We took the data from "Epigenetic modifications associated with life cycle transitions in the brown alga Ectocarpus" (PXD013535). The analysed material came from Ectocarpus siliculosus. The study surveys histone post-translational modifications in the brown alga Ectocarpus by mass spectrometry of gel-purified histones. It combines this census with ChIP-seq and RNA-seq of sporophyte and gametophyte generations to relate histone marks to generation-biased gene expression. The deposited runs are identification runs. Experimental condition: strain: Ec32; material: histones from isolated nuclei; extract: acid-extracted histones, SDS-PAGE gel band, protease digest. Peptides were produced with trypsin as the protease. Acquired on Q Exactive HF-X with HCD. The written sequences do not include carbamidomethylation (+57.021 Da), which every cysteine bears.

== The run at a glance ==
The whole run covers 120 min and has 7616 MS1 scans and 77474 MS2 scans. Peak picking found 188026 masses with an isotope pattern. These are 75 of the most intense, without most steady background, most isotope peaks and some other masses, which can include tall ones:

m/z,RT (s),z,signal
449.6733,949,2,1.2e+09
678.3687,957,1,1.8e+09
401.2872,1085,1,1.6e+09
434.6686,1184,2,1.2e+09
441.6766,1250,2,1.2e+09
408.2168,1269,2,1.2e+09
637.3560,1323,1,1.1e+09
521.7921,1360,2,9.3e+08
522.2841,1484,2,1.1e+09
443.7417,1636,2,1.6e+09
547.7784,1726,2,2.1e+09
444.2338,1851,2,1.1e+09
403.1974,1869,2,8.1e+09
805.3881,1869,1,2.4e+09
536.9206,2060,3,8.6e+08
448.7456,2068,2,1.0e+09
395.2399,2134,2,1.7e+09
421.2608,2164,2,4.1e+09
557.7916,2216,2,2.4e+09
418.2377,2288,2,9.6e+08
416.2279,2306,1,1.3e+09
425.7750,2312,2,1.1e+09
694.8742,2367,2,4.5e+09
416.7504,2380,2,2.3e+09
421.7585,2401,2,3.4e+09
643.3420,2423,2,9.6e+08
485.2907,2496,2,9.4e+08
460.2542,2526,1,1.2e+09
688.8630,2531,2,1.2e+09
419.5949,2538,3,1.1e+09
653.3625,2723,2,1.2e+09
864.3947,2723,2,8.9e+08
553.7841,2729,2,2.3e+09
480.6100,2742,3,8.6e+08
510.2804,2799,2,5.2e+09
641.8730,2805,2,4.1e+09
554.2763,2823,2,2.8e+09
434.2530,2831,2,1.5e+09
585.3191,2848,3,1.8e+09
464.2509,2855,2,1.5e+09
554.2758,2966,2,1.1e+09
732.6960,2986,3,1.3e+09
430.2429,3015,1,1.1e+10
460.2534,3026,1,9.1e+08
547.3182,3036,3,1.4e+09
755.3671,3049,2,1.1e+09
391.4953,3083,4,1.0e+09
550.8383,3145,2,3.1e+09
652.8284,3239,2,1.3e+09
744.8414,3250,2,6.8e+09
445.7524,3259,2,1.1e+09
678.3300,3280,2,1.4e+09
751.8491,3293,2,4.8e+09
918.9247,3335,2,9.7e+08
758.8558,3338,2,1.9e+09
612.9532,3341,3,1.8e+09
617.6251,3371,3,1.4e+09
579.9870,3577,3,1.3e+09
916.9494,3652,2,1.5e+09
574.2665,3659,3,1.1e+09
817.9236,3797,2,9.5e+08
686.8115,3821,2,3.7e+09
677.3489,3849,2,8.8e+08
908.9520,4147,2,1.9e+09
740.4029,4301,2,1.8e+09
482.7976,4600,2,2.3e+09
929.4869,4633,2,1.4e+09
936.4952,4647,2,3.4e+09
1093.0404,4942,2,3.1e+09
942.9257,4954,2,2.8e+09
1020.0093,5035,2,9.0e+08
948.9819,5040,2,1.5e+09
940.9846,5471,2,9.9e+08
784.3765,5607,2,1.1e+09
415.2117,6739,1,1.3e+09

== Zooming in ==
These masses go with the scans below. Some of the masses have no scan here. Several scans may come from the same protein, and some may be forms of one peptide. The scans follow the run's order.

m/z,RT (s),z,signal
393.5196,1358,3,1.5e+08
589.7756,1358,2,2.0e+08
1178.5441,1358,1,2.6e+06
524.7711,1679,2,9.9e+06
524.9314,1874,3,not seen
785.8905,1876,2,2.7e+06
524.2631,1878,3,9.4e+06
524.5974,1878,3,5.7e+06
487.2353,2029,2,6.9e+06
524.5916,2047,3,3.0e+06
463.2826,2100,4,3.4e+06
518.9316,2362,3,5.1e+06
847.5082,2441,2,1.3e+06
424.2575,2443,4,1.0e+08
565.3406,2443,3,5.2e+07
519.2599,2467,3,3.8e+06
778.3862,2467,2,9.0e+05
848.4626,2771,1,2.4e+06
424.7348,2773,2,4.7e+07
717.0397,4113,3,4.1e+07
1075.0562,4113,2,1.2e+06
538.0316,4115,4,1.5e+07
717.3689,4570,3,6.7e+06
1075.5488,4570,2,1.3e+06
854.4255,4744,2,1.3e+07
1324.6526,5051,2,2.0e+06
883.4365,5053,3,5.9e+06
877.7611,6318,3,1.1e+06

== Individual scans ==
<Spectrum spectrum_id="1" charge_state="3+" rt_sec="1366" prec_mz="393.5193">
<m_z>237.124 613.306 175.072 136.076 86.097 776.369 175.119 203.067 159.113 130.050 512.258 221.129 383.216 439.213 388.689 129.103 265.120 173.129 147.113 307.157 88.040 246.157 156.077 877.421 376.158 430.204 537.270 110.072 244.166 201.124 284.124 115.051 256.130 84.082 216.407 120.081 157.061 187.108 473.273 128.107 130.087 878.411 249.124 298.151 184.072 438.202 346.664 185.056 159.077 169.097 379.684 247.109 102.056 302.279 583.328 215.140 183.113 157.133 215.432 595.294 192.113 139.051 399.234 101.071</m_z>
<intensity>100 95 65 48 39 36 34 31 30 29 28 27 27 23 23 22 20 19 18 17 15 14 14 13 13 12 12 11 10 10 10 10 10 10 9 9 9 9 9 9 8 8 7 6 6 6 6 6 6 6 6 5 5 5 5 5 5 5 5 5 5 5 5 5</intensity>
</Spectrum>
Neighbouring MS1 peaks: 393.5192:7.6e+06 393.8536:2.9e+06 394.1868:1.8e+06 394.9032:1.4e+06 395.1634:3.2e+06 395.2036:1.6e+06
What each peak is: y1 at 175.119; y2 at 246.157; y3 at 383.216; y3²⁺ at 192.113; y4 at 512.258; y5 at 613.306; y5²⁺ at 307.157; y6 at 776.369; y6²⁺ at 388.689; y7 at 877.421; y7²⁺ at 439.213; b2 at 203.067; y5-H2O at 595.294; y5-H2O²⁺ at 298.151; y6-H2O²⁺ at 379.684; y7-H2O²⁺ at 430.204; b2-H2O at 185.056; b3-H2O at 284.124; a1 at 88.040; a2 at 175.072; int. SV-CO at 159.113; int. SV-H2O at 169.097; int. VT-CO at 173.129; int. VT-H2O at 183.113; int. SV at 187.108; int. VT at 201.124; int. TY-CO at 237.124; int. TY-H2O at 247.109; int. TY at 265.120; immonium E at 102.056; immonium H at 110.072; immonium Y at 136.076
Possible identities:
1. DSVTYTEHAR, probability 0.99
From: Histone H4 (Esi_0442_0011, D7G188)

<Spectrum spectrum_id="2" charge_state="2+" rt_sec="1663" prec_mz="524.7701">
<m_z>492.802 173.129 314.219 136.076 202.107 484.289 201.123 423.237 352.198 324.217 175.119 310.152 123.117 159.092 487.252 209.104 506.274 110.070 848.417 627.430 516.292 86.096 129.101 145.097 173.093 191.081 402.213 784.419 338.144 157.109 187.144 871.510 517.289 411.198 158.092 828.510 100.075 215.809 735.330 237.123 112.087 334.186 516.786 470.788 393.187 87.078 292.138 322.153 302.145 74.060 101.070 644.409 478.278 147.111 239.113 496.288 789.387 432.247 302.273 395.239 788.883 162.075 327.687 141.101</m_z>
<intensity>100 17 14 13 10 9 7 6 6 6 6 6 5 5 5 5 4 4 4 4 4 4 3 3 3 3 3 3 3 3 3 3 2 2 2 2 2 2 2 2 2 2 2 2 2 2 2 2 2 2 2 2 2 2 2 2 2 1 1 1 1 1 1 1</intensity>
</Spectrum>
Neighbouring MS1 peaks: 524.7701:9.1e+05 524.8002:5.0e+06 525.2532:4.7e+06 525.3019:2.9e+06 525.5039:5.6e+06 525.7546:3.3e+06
What each peak is: y1 at 147.111; y4 at 487.252; y6 at 735.330; y7 at 848.417; b2 at 201.123; y1-H2O at 129.101; y7-CH4SO at 784.419; a1 at 74.060; a2 at 173.129; immonium L/I at 86.096; immonium Q at 101.070
Possible identities:
1. TVLTM[Oxidation]PQDK, probability 0.90
From: Uncharacterized protein (Esi_0189_0025, D7FPF1)

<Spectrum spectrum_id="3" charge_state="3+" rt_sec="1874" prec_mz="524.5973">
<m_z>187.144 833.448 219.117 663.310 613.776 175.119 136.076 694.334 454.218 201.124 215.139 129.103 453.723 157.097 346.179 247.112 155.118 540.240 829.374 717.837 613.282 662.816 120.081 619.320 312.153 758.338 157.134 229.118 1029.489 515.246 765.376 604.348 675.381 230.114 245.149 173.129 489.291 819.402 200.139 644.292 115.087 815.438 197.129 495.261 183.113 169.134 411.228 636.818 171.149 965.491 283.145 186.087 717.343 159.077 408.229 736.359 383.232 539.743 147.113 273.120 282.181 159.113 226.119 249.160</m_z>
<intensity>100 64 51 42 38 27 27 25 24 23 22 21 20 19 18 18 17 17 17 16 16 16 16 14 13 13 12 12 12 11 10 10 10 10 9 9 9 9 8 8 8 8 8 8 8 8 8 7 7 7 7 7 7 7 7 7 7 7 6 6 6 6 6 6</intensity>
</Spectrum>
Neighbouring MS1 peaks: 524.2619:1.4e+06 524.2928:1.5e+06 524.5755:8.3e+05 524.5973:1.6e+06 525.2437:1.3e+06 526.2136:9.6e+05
What each peak is: y1 at 175.119; y5 at 644.292; y6 at 758.338; y7 at 829.374; y9 at 1029.489; y9²⁺ at 515.246; y14²⁺ at 736.359; b2 at 157.097; y6-CH4SO at 694.334; y7-CH4SO at 765.376; y9-CH4SO at 965.491; b3-H2O at 226.119; a2 at 129.103
Possible identities:
1. VGSANLSLANGM[Oxidation]QHR picked at isotope +1, probability 0.85
From: Uncharacterized protein (Esi_0189_0025, D7FPF1)

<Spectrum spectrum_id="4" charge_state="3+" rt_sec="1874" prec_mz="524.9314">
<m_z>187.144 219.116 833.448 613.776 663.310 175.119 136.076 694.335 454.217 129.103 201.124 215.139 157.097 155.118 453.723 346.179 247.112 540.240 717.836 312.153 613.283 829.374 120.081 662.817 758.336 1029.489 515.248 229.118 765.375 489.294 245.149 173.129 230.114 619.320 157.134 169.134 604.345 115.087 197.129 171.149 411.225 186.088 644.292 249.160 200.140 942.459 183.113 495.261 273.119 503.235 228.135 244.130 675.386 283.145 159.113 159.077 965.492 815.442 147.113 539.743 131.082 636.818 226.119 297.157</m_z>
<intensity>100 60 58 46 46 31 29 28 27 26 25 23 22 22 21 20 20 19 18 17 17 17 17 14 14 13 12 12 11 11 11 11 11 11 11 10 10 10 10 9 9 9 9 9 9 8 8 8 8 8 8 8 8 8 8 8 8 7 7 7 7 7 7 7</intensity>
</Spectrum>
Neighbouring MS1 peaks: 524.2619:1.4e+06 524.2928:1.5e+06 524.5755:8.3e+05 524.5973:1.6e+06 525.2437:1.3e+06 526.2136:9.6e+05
What each peak is: y1 at 175.119; y5 at 644.292; y6 at 758.336; y7 at 829.374; y8 at 942.459; y9 at 1029.489; y9²⁺ at 515.248; b2 at 157.097; b3 at 244.130; y6-CH4SO at 694.335; y7-CH4SO at 765.375; y9-CH4SO at 965.492; b3-H2O at 226.119; b4-H2O at 297.157; a2 at 129.103
Possible identities:
1. VGSANLSLANGM[Oxidation]QHR picked at isotope +2, probability 0.95
2. VGSANLSLANGMQH[Oxidation]R picked at isotope +2, probability 0.05
Positional isomers that this scan does not fully resolve.
From: Uncharacterized protein (Esi_0189_0025, D7FPF1)

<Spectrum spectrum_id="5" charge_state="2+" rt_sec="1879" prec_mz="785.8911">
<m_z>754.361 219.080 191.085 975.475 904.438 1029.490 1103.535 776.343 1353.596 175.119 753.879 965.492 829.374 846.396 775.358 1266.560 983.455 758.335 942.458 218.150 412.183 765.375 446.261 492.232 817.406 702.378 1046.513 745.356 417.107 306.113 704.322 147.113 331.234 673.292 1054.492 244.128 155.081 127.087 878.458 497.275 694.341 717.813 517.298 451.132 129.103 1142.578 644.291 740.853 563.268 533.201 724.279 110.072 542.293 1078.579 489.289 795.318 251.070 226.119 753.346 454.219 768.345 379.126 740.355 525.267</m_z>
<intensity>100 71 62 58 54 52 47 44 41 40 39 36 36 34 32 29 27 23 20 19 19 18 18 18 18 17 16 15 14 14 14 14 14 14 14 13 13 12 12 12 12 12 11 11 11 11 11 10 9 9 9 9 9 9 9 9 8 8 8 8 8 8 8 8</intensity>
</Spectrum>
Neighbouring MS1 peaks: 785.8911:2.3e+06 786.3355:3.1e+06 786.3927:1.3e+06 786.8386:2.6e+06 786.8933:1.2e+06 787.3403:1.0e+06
What each peak is: y1 at 175.119; y5 at 644.291; y6 at 758.335; y7 at 829.374; y8 at 942.458; y9 at 1029.490; y10 at 1142.578; b3 at 244.128; b6 at 542.293; y6-CH4SO at 694.341; y7-CH4SO at 765.375; y8-CH4SO at 878.458; y9-CH4SO at 965.492; y10-CH4SO at 1078.579; y10-NH3²⁺ at 563.268; b3-H2O at 226.119; b5-NH3 at 412.183; b6-NH3 at 525.267; a2 at 129.103; immonium H at 110.072
Possible identities:
1. VGSANLSLANGM[Oxidation]QHR, probability 0.99
From: Uncharacterized protein (Esi_0189_0025, D7FPF1)

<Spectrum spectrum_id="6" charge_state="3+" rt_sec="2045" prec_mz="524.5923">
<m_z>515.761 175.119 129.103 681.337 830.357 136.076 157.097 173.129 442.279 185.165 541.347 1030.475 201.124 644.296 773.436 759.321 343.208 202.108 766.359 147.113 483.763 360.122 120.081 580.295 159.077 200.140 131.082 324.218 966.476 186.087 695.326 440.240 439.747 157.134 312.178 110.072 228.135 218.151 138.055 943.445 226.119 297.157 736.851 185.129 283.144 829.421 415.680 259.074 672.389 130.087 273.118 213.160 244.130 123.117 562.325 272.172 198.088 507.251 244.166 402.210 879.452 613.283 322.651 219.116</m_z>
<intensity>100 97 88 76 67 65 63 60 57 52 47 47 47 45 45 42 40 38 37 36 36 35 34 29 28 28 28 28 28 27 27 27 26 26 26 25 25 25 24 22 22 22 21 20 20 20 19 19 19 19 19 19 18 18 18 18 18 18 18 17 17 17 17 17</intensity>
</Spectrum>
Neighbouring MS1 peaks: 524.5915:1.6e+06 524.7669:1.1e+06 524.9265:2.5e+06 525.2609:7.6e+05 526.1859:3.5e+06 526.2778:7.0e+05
Relative to scan 5, the neutral mass is about 0.99 Da heavier. Recurring here: scan 5's b3, y1 and y5. Shifted by that mass: scan 5's y6 to 759.321, y7 to 830.357, y8 to 943.445, y9 to 1030.475.
What each peak is: y1 at 175.119; y2 at 312.178; y3 at 440.240; y5 at 644.296; y5²⁺ at 322.651; y6 at 759.321; y7 at 830.357; y7²⁺ at 415.680; y8 at 943.445; y9 at 1030.475; y14²⁺ at 736.851; b2 at 157.097; b3 at 244.130; y5-CH4SO at 580.295; y6-CH4SO at 695.326; y7-CH4SO at 766.359; y9-CH4SO at 966.476; b3-H2O at 226.119; b4-H2O at 297.157; a2 at 129.103; int. SAN at 273.118; immonium H at 110.072
Possible identities:
1. VGSANLSLAN[Deamidated]GM[Oxidation]QHR, probability 0.99
From: Uncharacterized protein (Esi_0189_0025, D7FPF1)

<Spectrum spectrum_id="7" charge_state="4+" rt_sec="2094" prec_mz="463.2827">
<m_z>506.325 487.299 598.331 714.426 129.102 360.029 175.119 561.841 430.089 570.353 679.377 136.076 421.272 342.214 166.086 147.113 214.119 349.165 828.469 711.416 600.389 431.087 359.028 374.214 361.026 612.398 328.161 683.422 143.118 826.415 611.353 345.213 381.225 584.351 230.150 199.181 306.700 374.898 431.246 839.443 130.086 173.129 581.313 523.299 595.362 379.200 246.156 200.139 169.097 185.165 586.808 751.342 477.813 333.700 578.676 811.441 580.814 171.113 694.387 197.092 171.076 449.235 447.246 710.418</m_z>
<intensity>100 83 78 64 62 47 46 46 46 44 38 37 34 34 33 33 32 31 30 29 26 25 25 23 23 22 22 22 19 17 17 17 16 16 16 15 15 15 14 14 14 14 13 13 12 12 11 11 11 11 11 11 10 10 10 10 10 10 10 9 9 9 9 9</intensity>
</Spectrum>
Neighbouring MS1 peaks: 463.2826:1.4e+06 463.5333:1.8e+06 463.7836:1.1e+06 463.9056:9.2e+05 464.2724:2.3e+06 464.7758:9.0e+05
What each peak is: y1 at 175.119; y5 at 612.398; y5²⁺ at 306.700; y7²⁺ at 421.272; y8²⁺ at 477.813; y9²⁺ at 506.325; y10²⁺ at 570.353; y15³⁺ at 584.351; b5 at 598.331; b6 at 711.416; y5-NH3 at 595.362; y10-NH3²⁺ at 561.841; b6-NH3 at 694.387; b11-NH3²⁺ at 611.353; a2 at 185.165; a6 at 683.422
Possible identities:
1. VLRDNIQGITKPAIRR, probability 0.99
From: Histone H4 (Esi_0442_0011, D7G188)
Another precursor seems to contribute: VNNILQAR/2 at m/z 464.27, with b2 at 214.119; y2 at 246.156; b3 at 328.161; y3 at 374.214; y4 at 487.299; y6 at 714.426; y7 at 828.469

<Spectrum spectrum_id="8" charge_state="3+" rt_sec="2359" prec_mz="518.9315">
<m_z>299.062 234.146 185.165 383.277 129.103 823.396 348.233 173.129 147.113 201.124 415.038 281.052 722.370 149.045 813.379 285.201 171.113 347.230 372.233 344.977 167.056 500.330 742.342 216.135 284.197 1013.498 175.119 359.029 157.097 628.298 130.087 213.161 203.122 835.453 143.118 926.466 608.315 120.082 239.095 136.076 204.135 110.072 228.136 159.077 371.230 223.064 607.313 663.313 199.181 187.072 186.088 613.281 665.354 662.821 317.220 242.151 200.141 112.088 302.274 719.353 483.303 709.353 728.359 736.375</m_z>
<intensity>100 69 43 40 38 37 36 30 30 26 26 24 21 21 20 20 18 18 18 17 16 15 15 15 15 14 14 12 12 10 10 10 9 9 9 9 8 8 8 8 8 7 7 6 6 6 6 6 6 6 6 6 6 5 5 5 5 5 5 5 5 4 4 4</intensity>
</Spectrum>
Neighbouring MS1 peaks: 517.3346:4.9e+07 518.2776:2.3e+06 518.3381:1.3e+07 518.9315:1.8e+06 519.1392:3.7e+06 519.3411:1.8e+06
Against scan 5, this peptide measures about 15.99 Da lighter. Shared peaks include that scan's y1. Moved by the same mass: scan 5's y5 to 628.298, y6 to 742.342, y7 to 813.379, y8 to 926.466, y9 to 1013.498.
What each peak is: y1 at 175.119; y5 at 628.298; y6 at 742.342; y7 at 813.379; y8 at 926.466; y9 at 1013.498; y14²⁺ at 728.359; b2 at 157.097; y14-H2O²⁺ at 719.353; a2 at 129.103; a3 at 216.135; immonium H at 110.072; immonium R-NH3 at 112.088
Possible identities:
1. VGSANLSLANGMQHR, probability 0.99
From: Uncharacterized protein (Esi_0189_0025, D7FPF1)

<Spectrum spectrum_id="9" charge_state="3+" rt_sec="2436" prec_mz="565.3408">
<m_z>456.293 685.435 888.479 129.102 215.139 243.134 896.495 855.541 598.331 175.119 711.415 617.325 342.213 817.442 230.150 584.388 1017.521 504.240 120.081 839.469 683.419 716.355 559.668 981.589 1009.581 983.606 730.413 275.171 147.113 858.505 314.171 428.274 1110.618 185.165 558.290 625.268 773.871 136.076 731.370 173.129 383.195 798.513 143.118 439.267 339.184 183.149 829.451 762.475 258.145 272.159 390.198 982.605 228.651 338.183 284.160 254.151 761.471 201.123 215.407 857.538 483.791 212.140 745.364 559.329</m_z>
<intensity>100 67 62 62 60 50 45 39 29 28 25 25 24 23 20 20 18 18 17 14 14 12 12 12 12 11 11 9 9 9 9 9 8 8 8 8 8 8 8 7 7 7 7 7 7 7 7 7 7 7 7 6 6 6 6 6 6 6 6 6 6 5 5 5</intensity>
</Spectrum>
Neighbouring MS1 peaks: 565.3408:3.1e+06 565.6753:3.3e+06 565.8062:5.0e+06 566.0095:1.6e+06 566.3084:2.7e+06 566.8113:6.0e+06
Relative to scan 7, the neutral mass is about 156.10 Da lighter. The peaks in common include scan 7's b5, b6 and y1. Moved by the same mass, divided by the ion's charge: scan 7's y5 to 456.293 (y4 here), y5²⁺ to 228.651 (y4²⁺ here), y9²⁺ to 428.274 (y8²⁺ here).
What each peak is: y1 at 175.119; y4 at 456.293; y4²⁺ at 228.651; y5 at 584.388; y6 at 685.435; y7 at 798.513; y8 at 855.541; y8²⁺ at 428.274; y9 at 983.606; b5 at 598.331; b6 at 711.415; b7 at 839.469; b8 at 896.495; b9 at 1009.581; b10 at 1110.618; y3-NH3 at 342.213; y4-NH3 at 439.267; y9-NH3²⁺ at 483.791; a2 at 185.165; a6 at 683.419; a9 at 981.589; prec-NH3³⁺ at 559.668; int. TK-H2O at 212.140; int. IT at 215.139; int. TK at 230.150; int. GIT-H2O at 254.151; int. GIT at 272.159
Possible identities:
1. VLRDNIQGITKPAIR, probability 0.99
From: Histone H4 (Esi_0442_0011, D7G188)

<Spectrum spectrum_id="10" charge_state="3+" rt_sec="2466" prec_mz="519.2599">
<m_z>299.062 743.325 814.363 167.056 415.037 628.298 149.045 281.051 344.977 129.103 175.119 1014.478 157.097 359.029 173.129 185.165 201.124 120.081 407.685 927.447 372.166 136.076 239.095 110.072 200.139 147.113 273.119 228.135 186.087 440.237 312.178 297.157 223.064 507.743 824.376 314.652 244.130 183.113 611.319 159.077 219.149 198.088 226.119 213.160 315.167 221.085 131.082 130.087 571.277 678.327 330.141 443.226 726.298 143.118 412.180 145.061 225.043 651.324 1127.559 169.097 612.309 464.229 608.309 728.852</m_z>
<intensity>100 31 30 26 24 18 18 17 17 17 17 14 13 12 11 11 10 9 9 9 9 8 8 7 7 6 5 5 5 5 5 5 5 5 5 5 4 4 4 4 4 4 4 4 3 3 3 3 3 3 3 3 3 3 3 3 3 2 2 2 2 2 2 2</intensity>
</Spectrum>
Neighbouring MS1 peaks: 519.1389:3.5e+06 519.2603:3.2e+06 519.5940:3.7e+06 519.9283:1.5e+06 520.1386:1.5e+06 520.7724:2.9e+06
Relative to scan 8, the neutral mass is about 0.99 Da heavier. Recurring here: scan 8's b2, y1 and y5. Shifted by that mass, divided by the ion's charge: scan 8's y6 to 743.325, y7 to 814.363, y8 to 927.447, y9 to 1014.478, y14²⁺ to 728.852.
What each peak is: y1 at 175.119; y2 at 312.178; y3 at 440.237; y4 at 571.277; y5 at 628.298; y5²⁺ at 314.652; y6 at 743.325; y6²⁺ at 372.166; y7 at 814.363; y7²⁺ at 407.685; y8 at 927.447; y8²⁺ at 464.229; y9 at 1014.478; y9²⁺ at 507.743; y10 at 1127.559; y14²⁺ at 728.852; b2 at 157.097; b3 at 244.130; b4 at 315.167; y6-NH3 at 726.298; b3-H2O at 226.119; b4-H2O at 297.157; b5-NH3 at 412.180; b7-H2O at 611.319; a2 at 129.103; int. SAN at 273.119; int. GSAN at 330.141; immonium H at 110.072
Possible identities:
1. VGSANLSLAN[Deamidated]GMQHR, probability 0.99
From: Uncharacterized protein (Esi_0189_0025, D7FPF1)

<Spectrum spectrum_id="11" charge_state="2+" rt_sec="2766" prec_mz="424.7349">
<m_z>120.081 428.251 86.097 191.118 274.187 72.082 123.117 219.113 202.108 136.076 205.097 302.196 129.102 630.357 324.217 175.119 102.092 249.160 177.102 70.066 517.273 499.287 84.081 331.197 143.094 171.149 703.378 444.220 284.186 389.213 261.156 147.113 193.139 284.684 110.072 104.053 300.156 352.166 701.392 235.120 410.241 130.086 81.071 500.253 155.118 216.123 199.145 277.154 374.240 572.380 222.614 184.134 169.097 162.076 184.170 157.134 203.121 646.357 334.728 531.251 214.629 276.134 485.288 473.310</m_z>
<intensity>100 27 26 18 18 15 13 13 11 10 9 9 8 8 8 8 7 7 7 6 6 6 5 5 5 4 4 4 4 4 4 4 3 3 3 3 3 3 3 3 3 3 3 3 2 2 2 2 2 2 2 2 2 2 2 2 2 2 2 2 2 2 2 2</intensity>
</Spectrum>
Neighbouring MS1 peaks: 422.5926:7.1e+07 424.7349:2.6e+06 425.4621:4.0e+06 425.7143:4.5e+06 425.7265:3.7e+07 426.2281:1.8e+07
What each peak is: y1 at 175.119; y2 at 274.187; y3 at 389.213; y4 at 517.273; y5 at 630.357; y6 at 701.392; b2 at 219.113; a2 at 191.118; immonium V at 72.082; immonium L/I at 86.097; immonium F at 120.081
Possible identities:
1. FALQDVR, probability 0.99
From: Uncharacterized protein (Esi_0189_0025, D7FPF1)
Another precursor seems to contribute: FGFAPPSK/2 at m/z 425.73, with y1 at 147.113; b2 at 205.097; y3 at 331.197; b3 at 352.166; y4 at 428.251; y5 at 499.287; y6 at 646.357; y7 at 703.378

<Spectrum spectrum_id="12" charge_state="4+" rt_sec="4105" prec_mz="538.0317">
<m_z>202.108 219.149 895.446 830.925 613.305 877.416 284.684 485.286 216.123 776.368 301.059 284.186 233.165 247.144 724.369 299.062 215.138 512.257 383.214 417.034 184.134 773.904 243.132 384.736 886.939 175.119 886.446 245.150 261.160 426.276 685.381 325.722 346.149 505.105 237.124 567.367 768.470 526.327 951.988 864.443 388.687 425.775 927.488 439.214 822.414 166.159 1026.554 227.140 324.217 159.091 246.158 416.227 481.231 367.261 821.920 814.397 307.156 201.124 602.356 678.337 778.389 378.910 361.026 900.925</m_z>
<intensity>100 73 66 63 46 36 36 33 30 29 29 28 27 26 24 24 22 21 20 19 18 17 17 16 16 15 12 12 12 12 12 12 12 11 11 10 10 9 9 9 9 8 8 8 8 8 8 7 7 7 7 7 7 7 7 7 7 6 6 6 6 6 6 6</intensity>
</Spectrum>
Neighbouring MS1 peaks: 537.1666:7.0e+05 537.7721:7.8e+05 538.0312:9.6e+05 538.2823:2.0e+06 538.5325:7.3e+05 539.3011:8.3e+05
Compared with scan 1, this peptide measures about 970.56 Da heavier. Shared peaks include scan 1's y3, y4, y5, y5²⁺, y6, y6²⁺, y7 and y7²⁺.
What each peak is: y1 at 175.119; y2 at 246.158; y3 at 383.214; y4 at 512.257; y5 at 613.305; y5²⁺ at 307.156; y6 at 776.368; y6²⁺ at 388.687; y7 at 877.416; y7²⁺ at 439.214; y12²⁺ at 724.369; y13²⁺ at 773.904; y14²⁺ at 830.925; y15²⁺ at 895.446; y16²⁺ at 951.988; b2 at 247.144; y14-H2O²⁺ at 821.920; y14-NH3²⁺ at 822.414; y15-H2O²⁺ at 886.446; y15-NH3²⁺ at 886.939; a2 at 219.149; int. VT at 201.124; int. LE-CO at 215.138; int. FL-CO at 233.165; int. LE at 243.132; int. FL at 261.160
Possible identities:
1. VFLENVIRDSVTYTEHAR, probability 0.99
From: Histone H4 (Esi_0442_0011, D7G188)

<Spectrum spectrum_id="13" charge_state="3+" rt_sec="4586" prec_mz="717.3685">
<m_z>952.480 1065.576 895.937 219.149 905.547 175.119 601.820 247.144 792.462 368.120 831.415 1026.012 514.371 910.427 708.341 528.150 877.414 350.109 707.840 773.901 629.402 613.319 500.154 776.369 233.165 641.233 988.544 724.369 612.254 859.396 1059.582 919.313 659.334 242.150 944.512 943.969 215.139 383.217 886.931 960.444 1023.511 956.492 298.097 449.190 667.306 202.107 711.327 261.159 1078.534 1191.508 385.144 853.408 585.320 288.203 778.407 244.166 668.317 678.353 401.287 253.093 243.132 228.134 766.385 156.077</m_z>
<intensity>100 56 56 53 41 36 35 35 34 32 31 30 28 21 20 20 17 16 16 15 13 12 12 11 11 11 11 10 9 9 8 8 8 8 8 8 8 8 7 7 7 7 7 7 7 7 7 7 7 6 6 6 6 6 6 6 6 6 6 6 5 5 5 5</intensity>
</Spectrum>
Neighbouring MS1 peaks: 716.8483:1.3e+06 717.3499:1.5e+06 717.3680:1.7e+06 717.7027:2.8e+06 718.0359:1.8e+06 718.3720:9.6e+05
Against scan 12, the neutral mass is about 0.99 Da heavier. Shared peaks include scan 12's b2, y1, y3, y6, y7, y12²⁺ and y13²⁺. Shifted by that mass, divided by the ion's charge: that scan's y14²⁺ to 831.415, y15²⁺ to 895.937, y16²⁺ to 952.480.
What each peak is: y1 at 175.119; y3 at 383.217; y6 at 776.369; y7 at 877.414; y12²⁺ at 724.369; y13²⁺ at 773.901; y14²⁺ at 831.415; y15²⁺ at 895.937; y16²⁺ at 952.480; y17²⁺ at 1026.012; b2 at 247.144; y15-H2O²⁺ at 886.931; b16-H2O²⁺ at 943.969; a2 at 219.149; int. LE-CO at 215.139; int. FL-CO at 233.165; int. LE at 243.132; int. FL at 261.159
Possible identities:
1. VFLEN[Deamidated]VIRDSVTYTEHAR, probability 0.99
From: Histone H4 (Esi_0442_0011, D7G188)

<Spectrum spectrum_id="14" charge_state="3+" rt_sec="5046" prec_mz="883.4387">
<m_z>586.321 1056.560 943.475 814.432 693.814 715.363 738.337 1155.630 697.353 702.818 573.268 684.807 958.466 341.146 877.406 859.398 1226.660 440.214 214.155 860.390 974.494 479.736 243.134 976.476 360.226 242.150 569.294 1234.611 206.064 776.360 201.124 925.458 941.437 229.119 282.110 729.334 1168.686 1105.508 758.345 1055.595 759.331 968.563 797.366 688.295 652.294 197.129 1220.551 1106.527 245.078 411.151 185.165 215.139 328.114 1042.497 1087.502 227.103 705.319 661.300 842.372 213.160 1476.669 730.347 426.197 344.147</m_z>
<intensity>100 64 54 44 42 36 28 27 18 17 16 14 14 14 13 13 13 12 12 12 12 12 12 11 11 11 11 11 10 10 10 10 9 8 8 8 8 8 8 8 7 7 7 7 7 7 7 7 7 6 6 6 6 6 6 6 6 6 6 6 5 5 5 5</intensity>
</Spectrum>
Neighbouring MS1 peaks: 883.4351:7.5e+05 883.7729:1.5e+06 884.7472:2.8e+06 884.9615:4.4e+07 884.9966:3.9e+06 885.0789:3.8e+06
What each peak is: y3 at 360.226; y5 at 586.321; y6 at 715.363; y7 at 814.432; y8 at 943.475; y9 at 1056.560; y10 at 1155.630; y11 at 1226.660; b2 at 242.150; b6 at 705.319; b7 at 776.360; b8 at 877.406; b9 at 976.476; b11 at 1220.551; y5-NH3 at 569.294; y6-H2O at 697.353; y8-H2O at 925.458; b4-NH3 at 426.197; b5-NH3 at 573.268; b6-NH3 at 688.295; b7-H2O at 758.345; b7-NH3 at 759.331; b8-H2O at 859.398; b9-H2O at 958.466; b10-H2O at 1087.502; a2 at 214.155; int. VL-CO at 185.165; int. LS at 201.124; int. VL at 213.160; int. LE-CO at 215.139; int. EP at 227.103; int. VE at 229.119; int. LE at 243.134; int. ED at 245.078; int. PEN at 341.146; int. VED at 344.147; int. PENV at 440.214
Possible identities:
1. QLSNFDATVEDTTAVLEVEPENVK, probability 0.99
From: Uncharacterized protein (Esi_0189_0025, D7FPF1)

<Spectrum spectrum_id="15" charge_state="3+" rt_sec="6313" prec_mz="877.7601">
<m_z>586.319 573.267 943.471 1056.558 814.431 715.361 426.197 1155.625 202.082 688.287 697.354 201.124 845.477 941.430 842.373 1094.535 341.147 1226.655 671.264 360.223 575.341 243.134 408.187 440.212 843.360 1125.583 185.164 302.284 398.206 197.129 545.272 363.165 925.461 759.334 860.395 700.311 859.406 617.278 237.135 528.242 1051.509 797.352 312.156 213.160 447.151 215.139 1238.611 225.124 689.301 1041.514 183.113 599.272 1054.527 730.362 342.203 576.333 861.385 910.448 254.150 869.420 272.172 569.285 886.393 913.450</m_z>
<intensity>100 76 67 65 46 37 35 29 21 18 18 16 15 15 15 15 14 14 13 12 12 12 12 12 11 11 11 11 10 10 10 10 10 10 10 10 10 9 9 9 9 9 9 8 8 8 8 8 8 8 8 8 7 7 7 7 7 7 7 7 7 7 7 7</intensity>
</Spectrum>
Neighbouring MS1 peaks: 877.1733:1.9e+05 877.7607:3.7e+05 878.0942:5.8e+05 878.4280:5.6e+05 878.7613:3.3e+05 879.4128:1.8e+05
Compared with scan 14, this peptide measures about 17.04 Da lighter. The peaks in common include that scan's y3, y5, y6, y7, y8, y9, y10 and y11. Moved by the same mass: scan 14's b6 to 688.287, b7 to 759.334.
What each peak is: y3 at 360.223; y5 at 586.319; y6 at 715.361; y7 at 814.431; y8 at 943.471; y9 at 1056.558; y10 at 1155.625; y11 at 1226.655; b2 at 225.124; b3 at 312.156; b4 at 426.197; b5 at 573.267; b6 at 688.287; b7 at 759.334; y6-H2O at 697.354; y8-H2O at 925.461; y20-H2O²⁺ at 1094.535; b4-H2O at 408.187; b6-NH3 at 671.264; b8-H2O at 842.373; b9-H2O at 941.430; a2 at 197.129; a4 at 398.206; a5 at 545.272; int. LS-H2O at 183.113; int. VL-CO at 185.164; int. LS at 201.124; int. SN at 202.082; int. VL at 213.160; int. LE-CO at 215.139; int. LE at 243.134; int. PEN at 341.147; int. VLE at 342.203; int. PENV at 440.212
Possible identities:
1. [Gln->pyro-Glu]-QLSNFDATVEDTTAVLEVEPENVK, probability 0.99
From: Uncharacterized protein (Esi_0189_0025, D7FPF1)

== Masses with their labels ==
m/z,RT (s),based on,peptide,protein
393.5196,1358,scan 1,DSVTYTEHAR,Histone H4 (D7G188)
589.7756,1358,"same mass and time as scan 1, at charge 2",DSVTYTEHAR,Histone H4 (D7G188)
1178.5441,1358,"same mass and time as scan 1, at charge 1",DSVTYTEHAR,Histone H4 (D7G188)
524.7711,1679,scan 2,TVLTM[Oxidation]PQDK,Uncharacterized protein (D7FPF1)
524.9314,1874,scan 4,VGSANLSLANGM[Oxidation]QHR picked at isotope +2 (site uncertain),Uncharacterized protein (D7FPF1)
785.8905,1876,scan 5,VGSANLSLANGM[Oxidation]QHR,Uncharacterized protein (D7FPF1)
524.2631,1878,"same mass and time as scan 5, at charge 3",VGSANLSLANGM[Oxidation]QHR,Uncharacterized protein (D7FPF1)
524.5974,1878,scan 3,VGSANLSLANGM[Oxidation]QHR picked at isotope +1,Uncharacterized protein (D7FPF1)
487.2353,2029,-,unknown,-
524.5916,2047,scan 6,VGSANLSLAN[Deamidated]GM[Oxidation]QHR,Uncharacterized protein (D7FPF1)
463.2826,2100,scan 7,VLRDNIQGITKPAIRR,Histone H4 (D7G188)
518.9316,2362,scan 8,VGSANLSLANGMQHR,Uncharacterized protein (D7FPF1)
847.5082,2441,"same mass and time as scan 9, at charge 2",VLRDNIQGITKPAIR,Histone H4 (D7G188)
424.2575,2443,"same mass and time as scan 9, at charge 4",VLRDNIQGITKPAIR,Histone H4 (D7G188)
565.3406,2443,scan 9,VLRDNIQGITKPAIR,Histone H4 (D7G188)
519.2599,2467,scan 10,VGSANLSLAN[Deamidated]GMQHR,Uncharacterized protein (D7FPF1)
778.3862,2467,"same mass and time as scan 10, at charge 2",VGSANLSLAN[Deamidated]GMQHR,Uncharacterized protein (D7FPF1)
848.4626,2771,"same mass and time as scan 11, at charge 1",FALQDVR,Uncharacterized protein (D7FPF1)
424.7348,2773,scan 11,FALQDVR,Uncharacterized protein (D7FPF1)
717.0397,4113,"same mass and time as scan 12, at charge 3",VFLENVIRDSVTYTEHAR,Histone H4 (D7G188)
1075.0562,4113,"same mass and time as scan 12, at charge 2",VFLENVIRDSVTYTEHAR,Histone H4 (D7G188)
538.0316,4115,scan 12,VFLENVIRDSVTYTEHAR,Histone H4 (D7G188)
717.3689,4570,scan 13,VFLEN[Deamidated]VIRDSVTYTEHAR,Histone H4 (D7G188)
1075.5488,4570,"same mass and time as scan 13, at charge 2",VFLEN[Deamidated]VIRDSVTYTEHAR,Histone H4 (D7G188)
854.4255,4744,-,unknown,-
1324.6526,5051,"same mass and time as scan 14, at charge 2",QLSNFDATVEDTTAVLEVEPENVK,Uncharacterized protein (D7FPF1)
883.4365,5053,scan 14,QLSNFDATVEDTTAVLEVEPENVK,Uncharacterized protein (D7FPF1)
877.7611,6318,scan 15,[Gln->pyro-Glu]-QLSNFDATVEDTTAVLEVEPENVK,Uncharacterized protein (D7FPF1)

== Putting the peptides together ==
- Scans 1, 7, 9, 12 and 13: 4 peptides of Histone H4 (Esi_0442_0011, D7G188). These scans cover residues 25-40 and 64-81 of its 106 residues.
- Scans 2, 3, 4, 5, 6, 8, 10, 11, 14 and 15: 4 peptides of Uncharacterized protein (Esi_0189_0025, D7FPF1). These scans cover residues 238-261 and 270-300 of its 312 residues.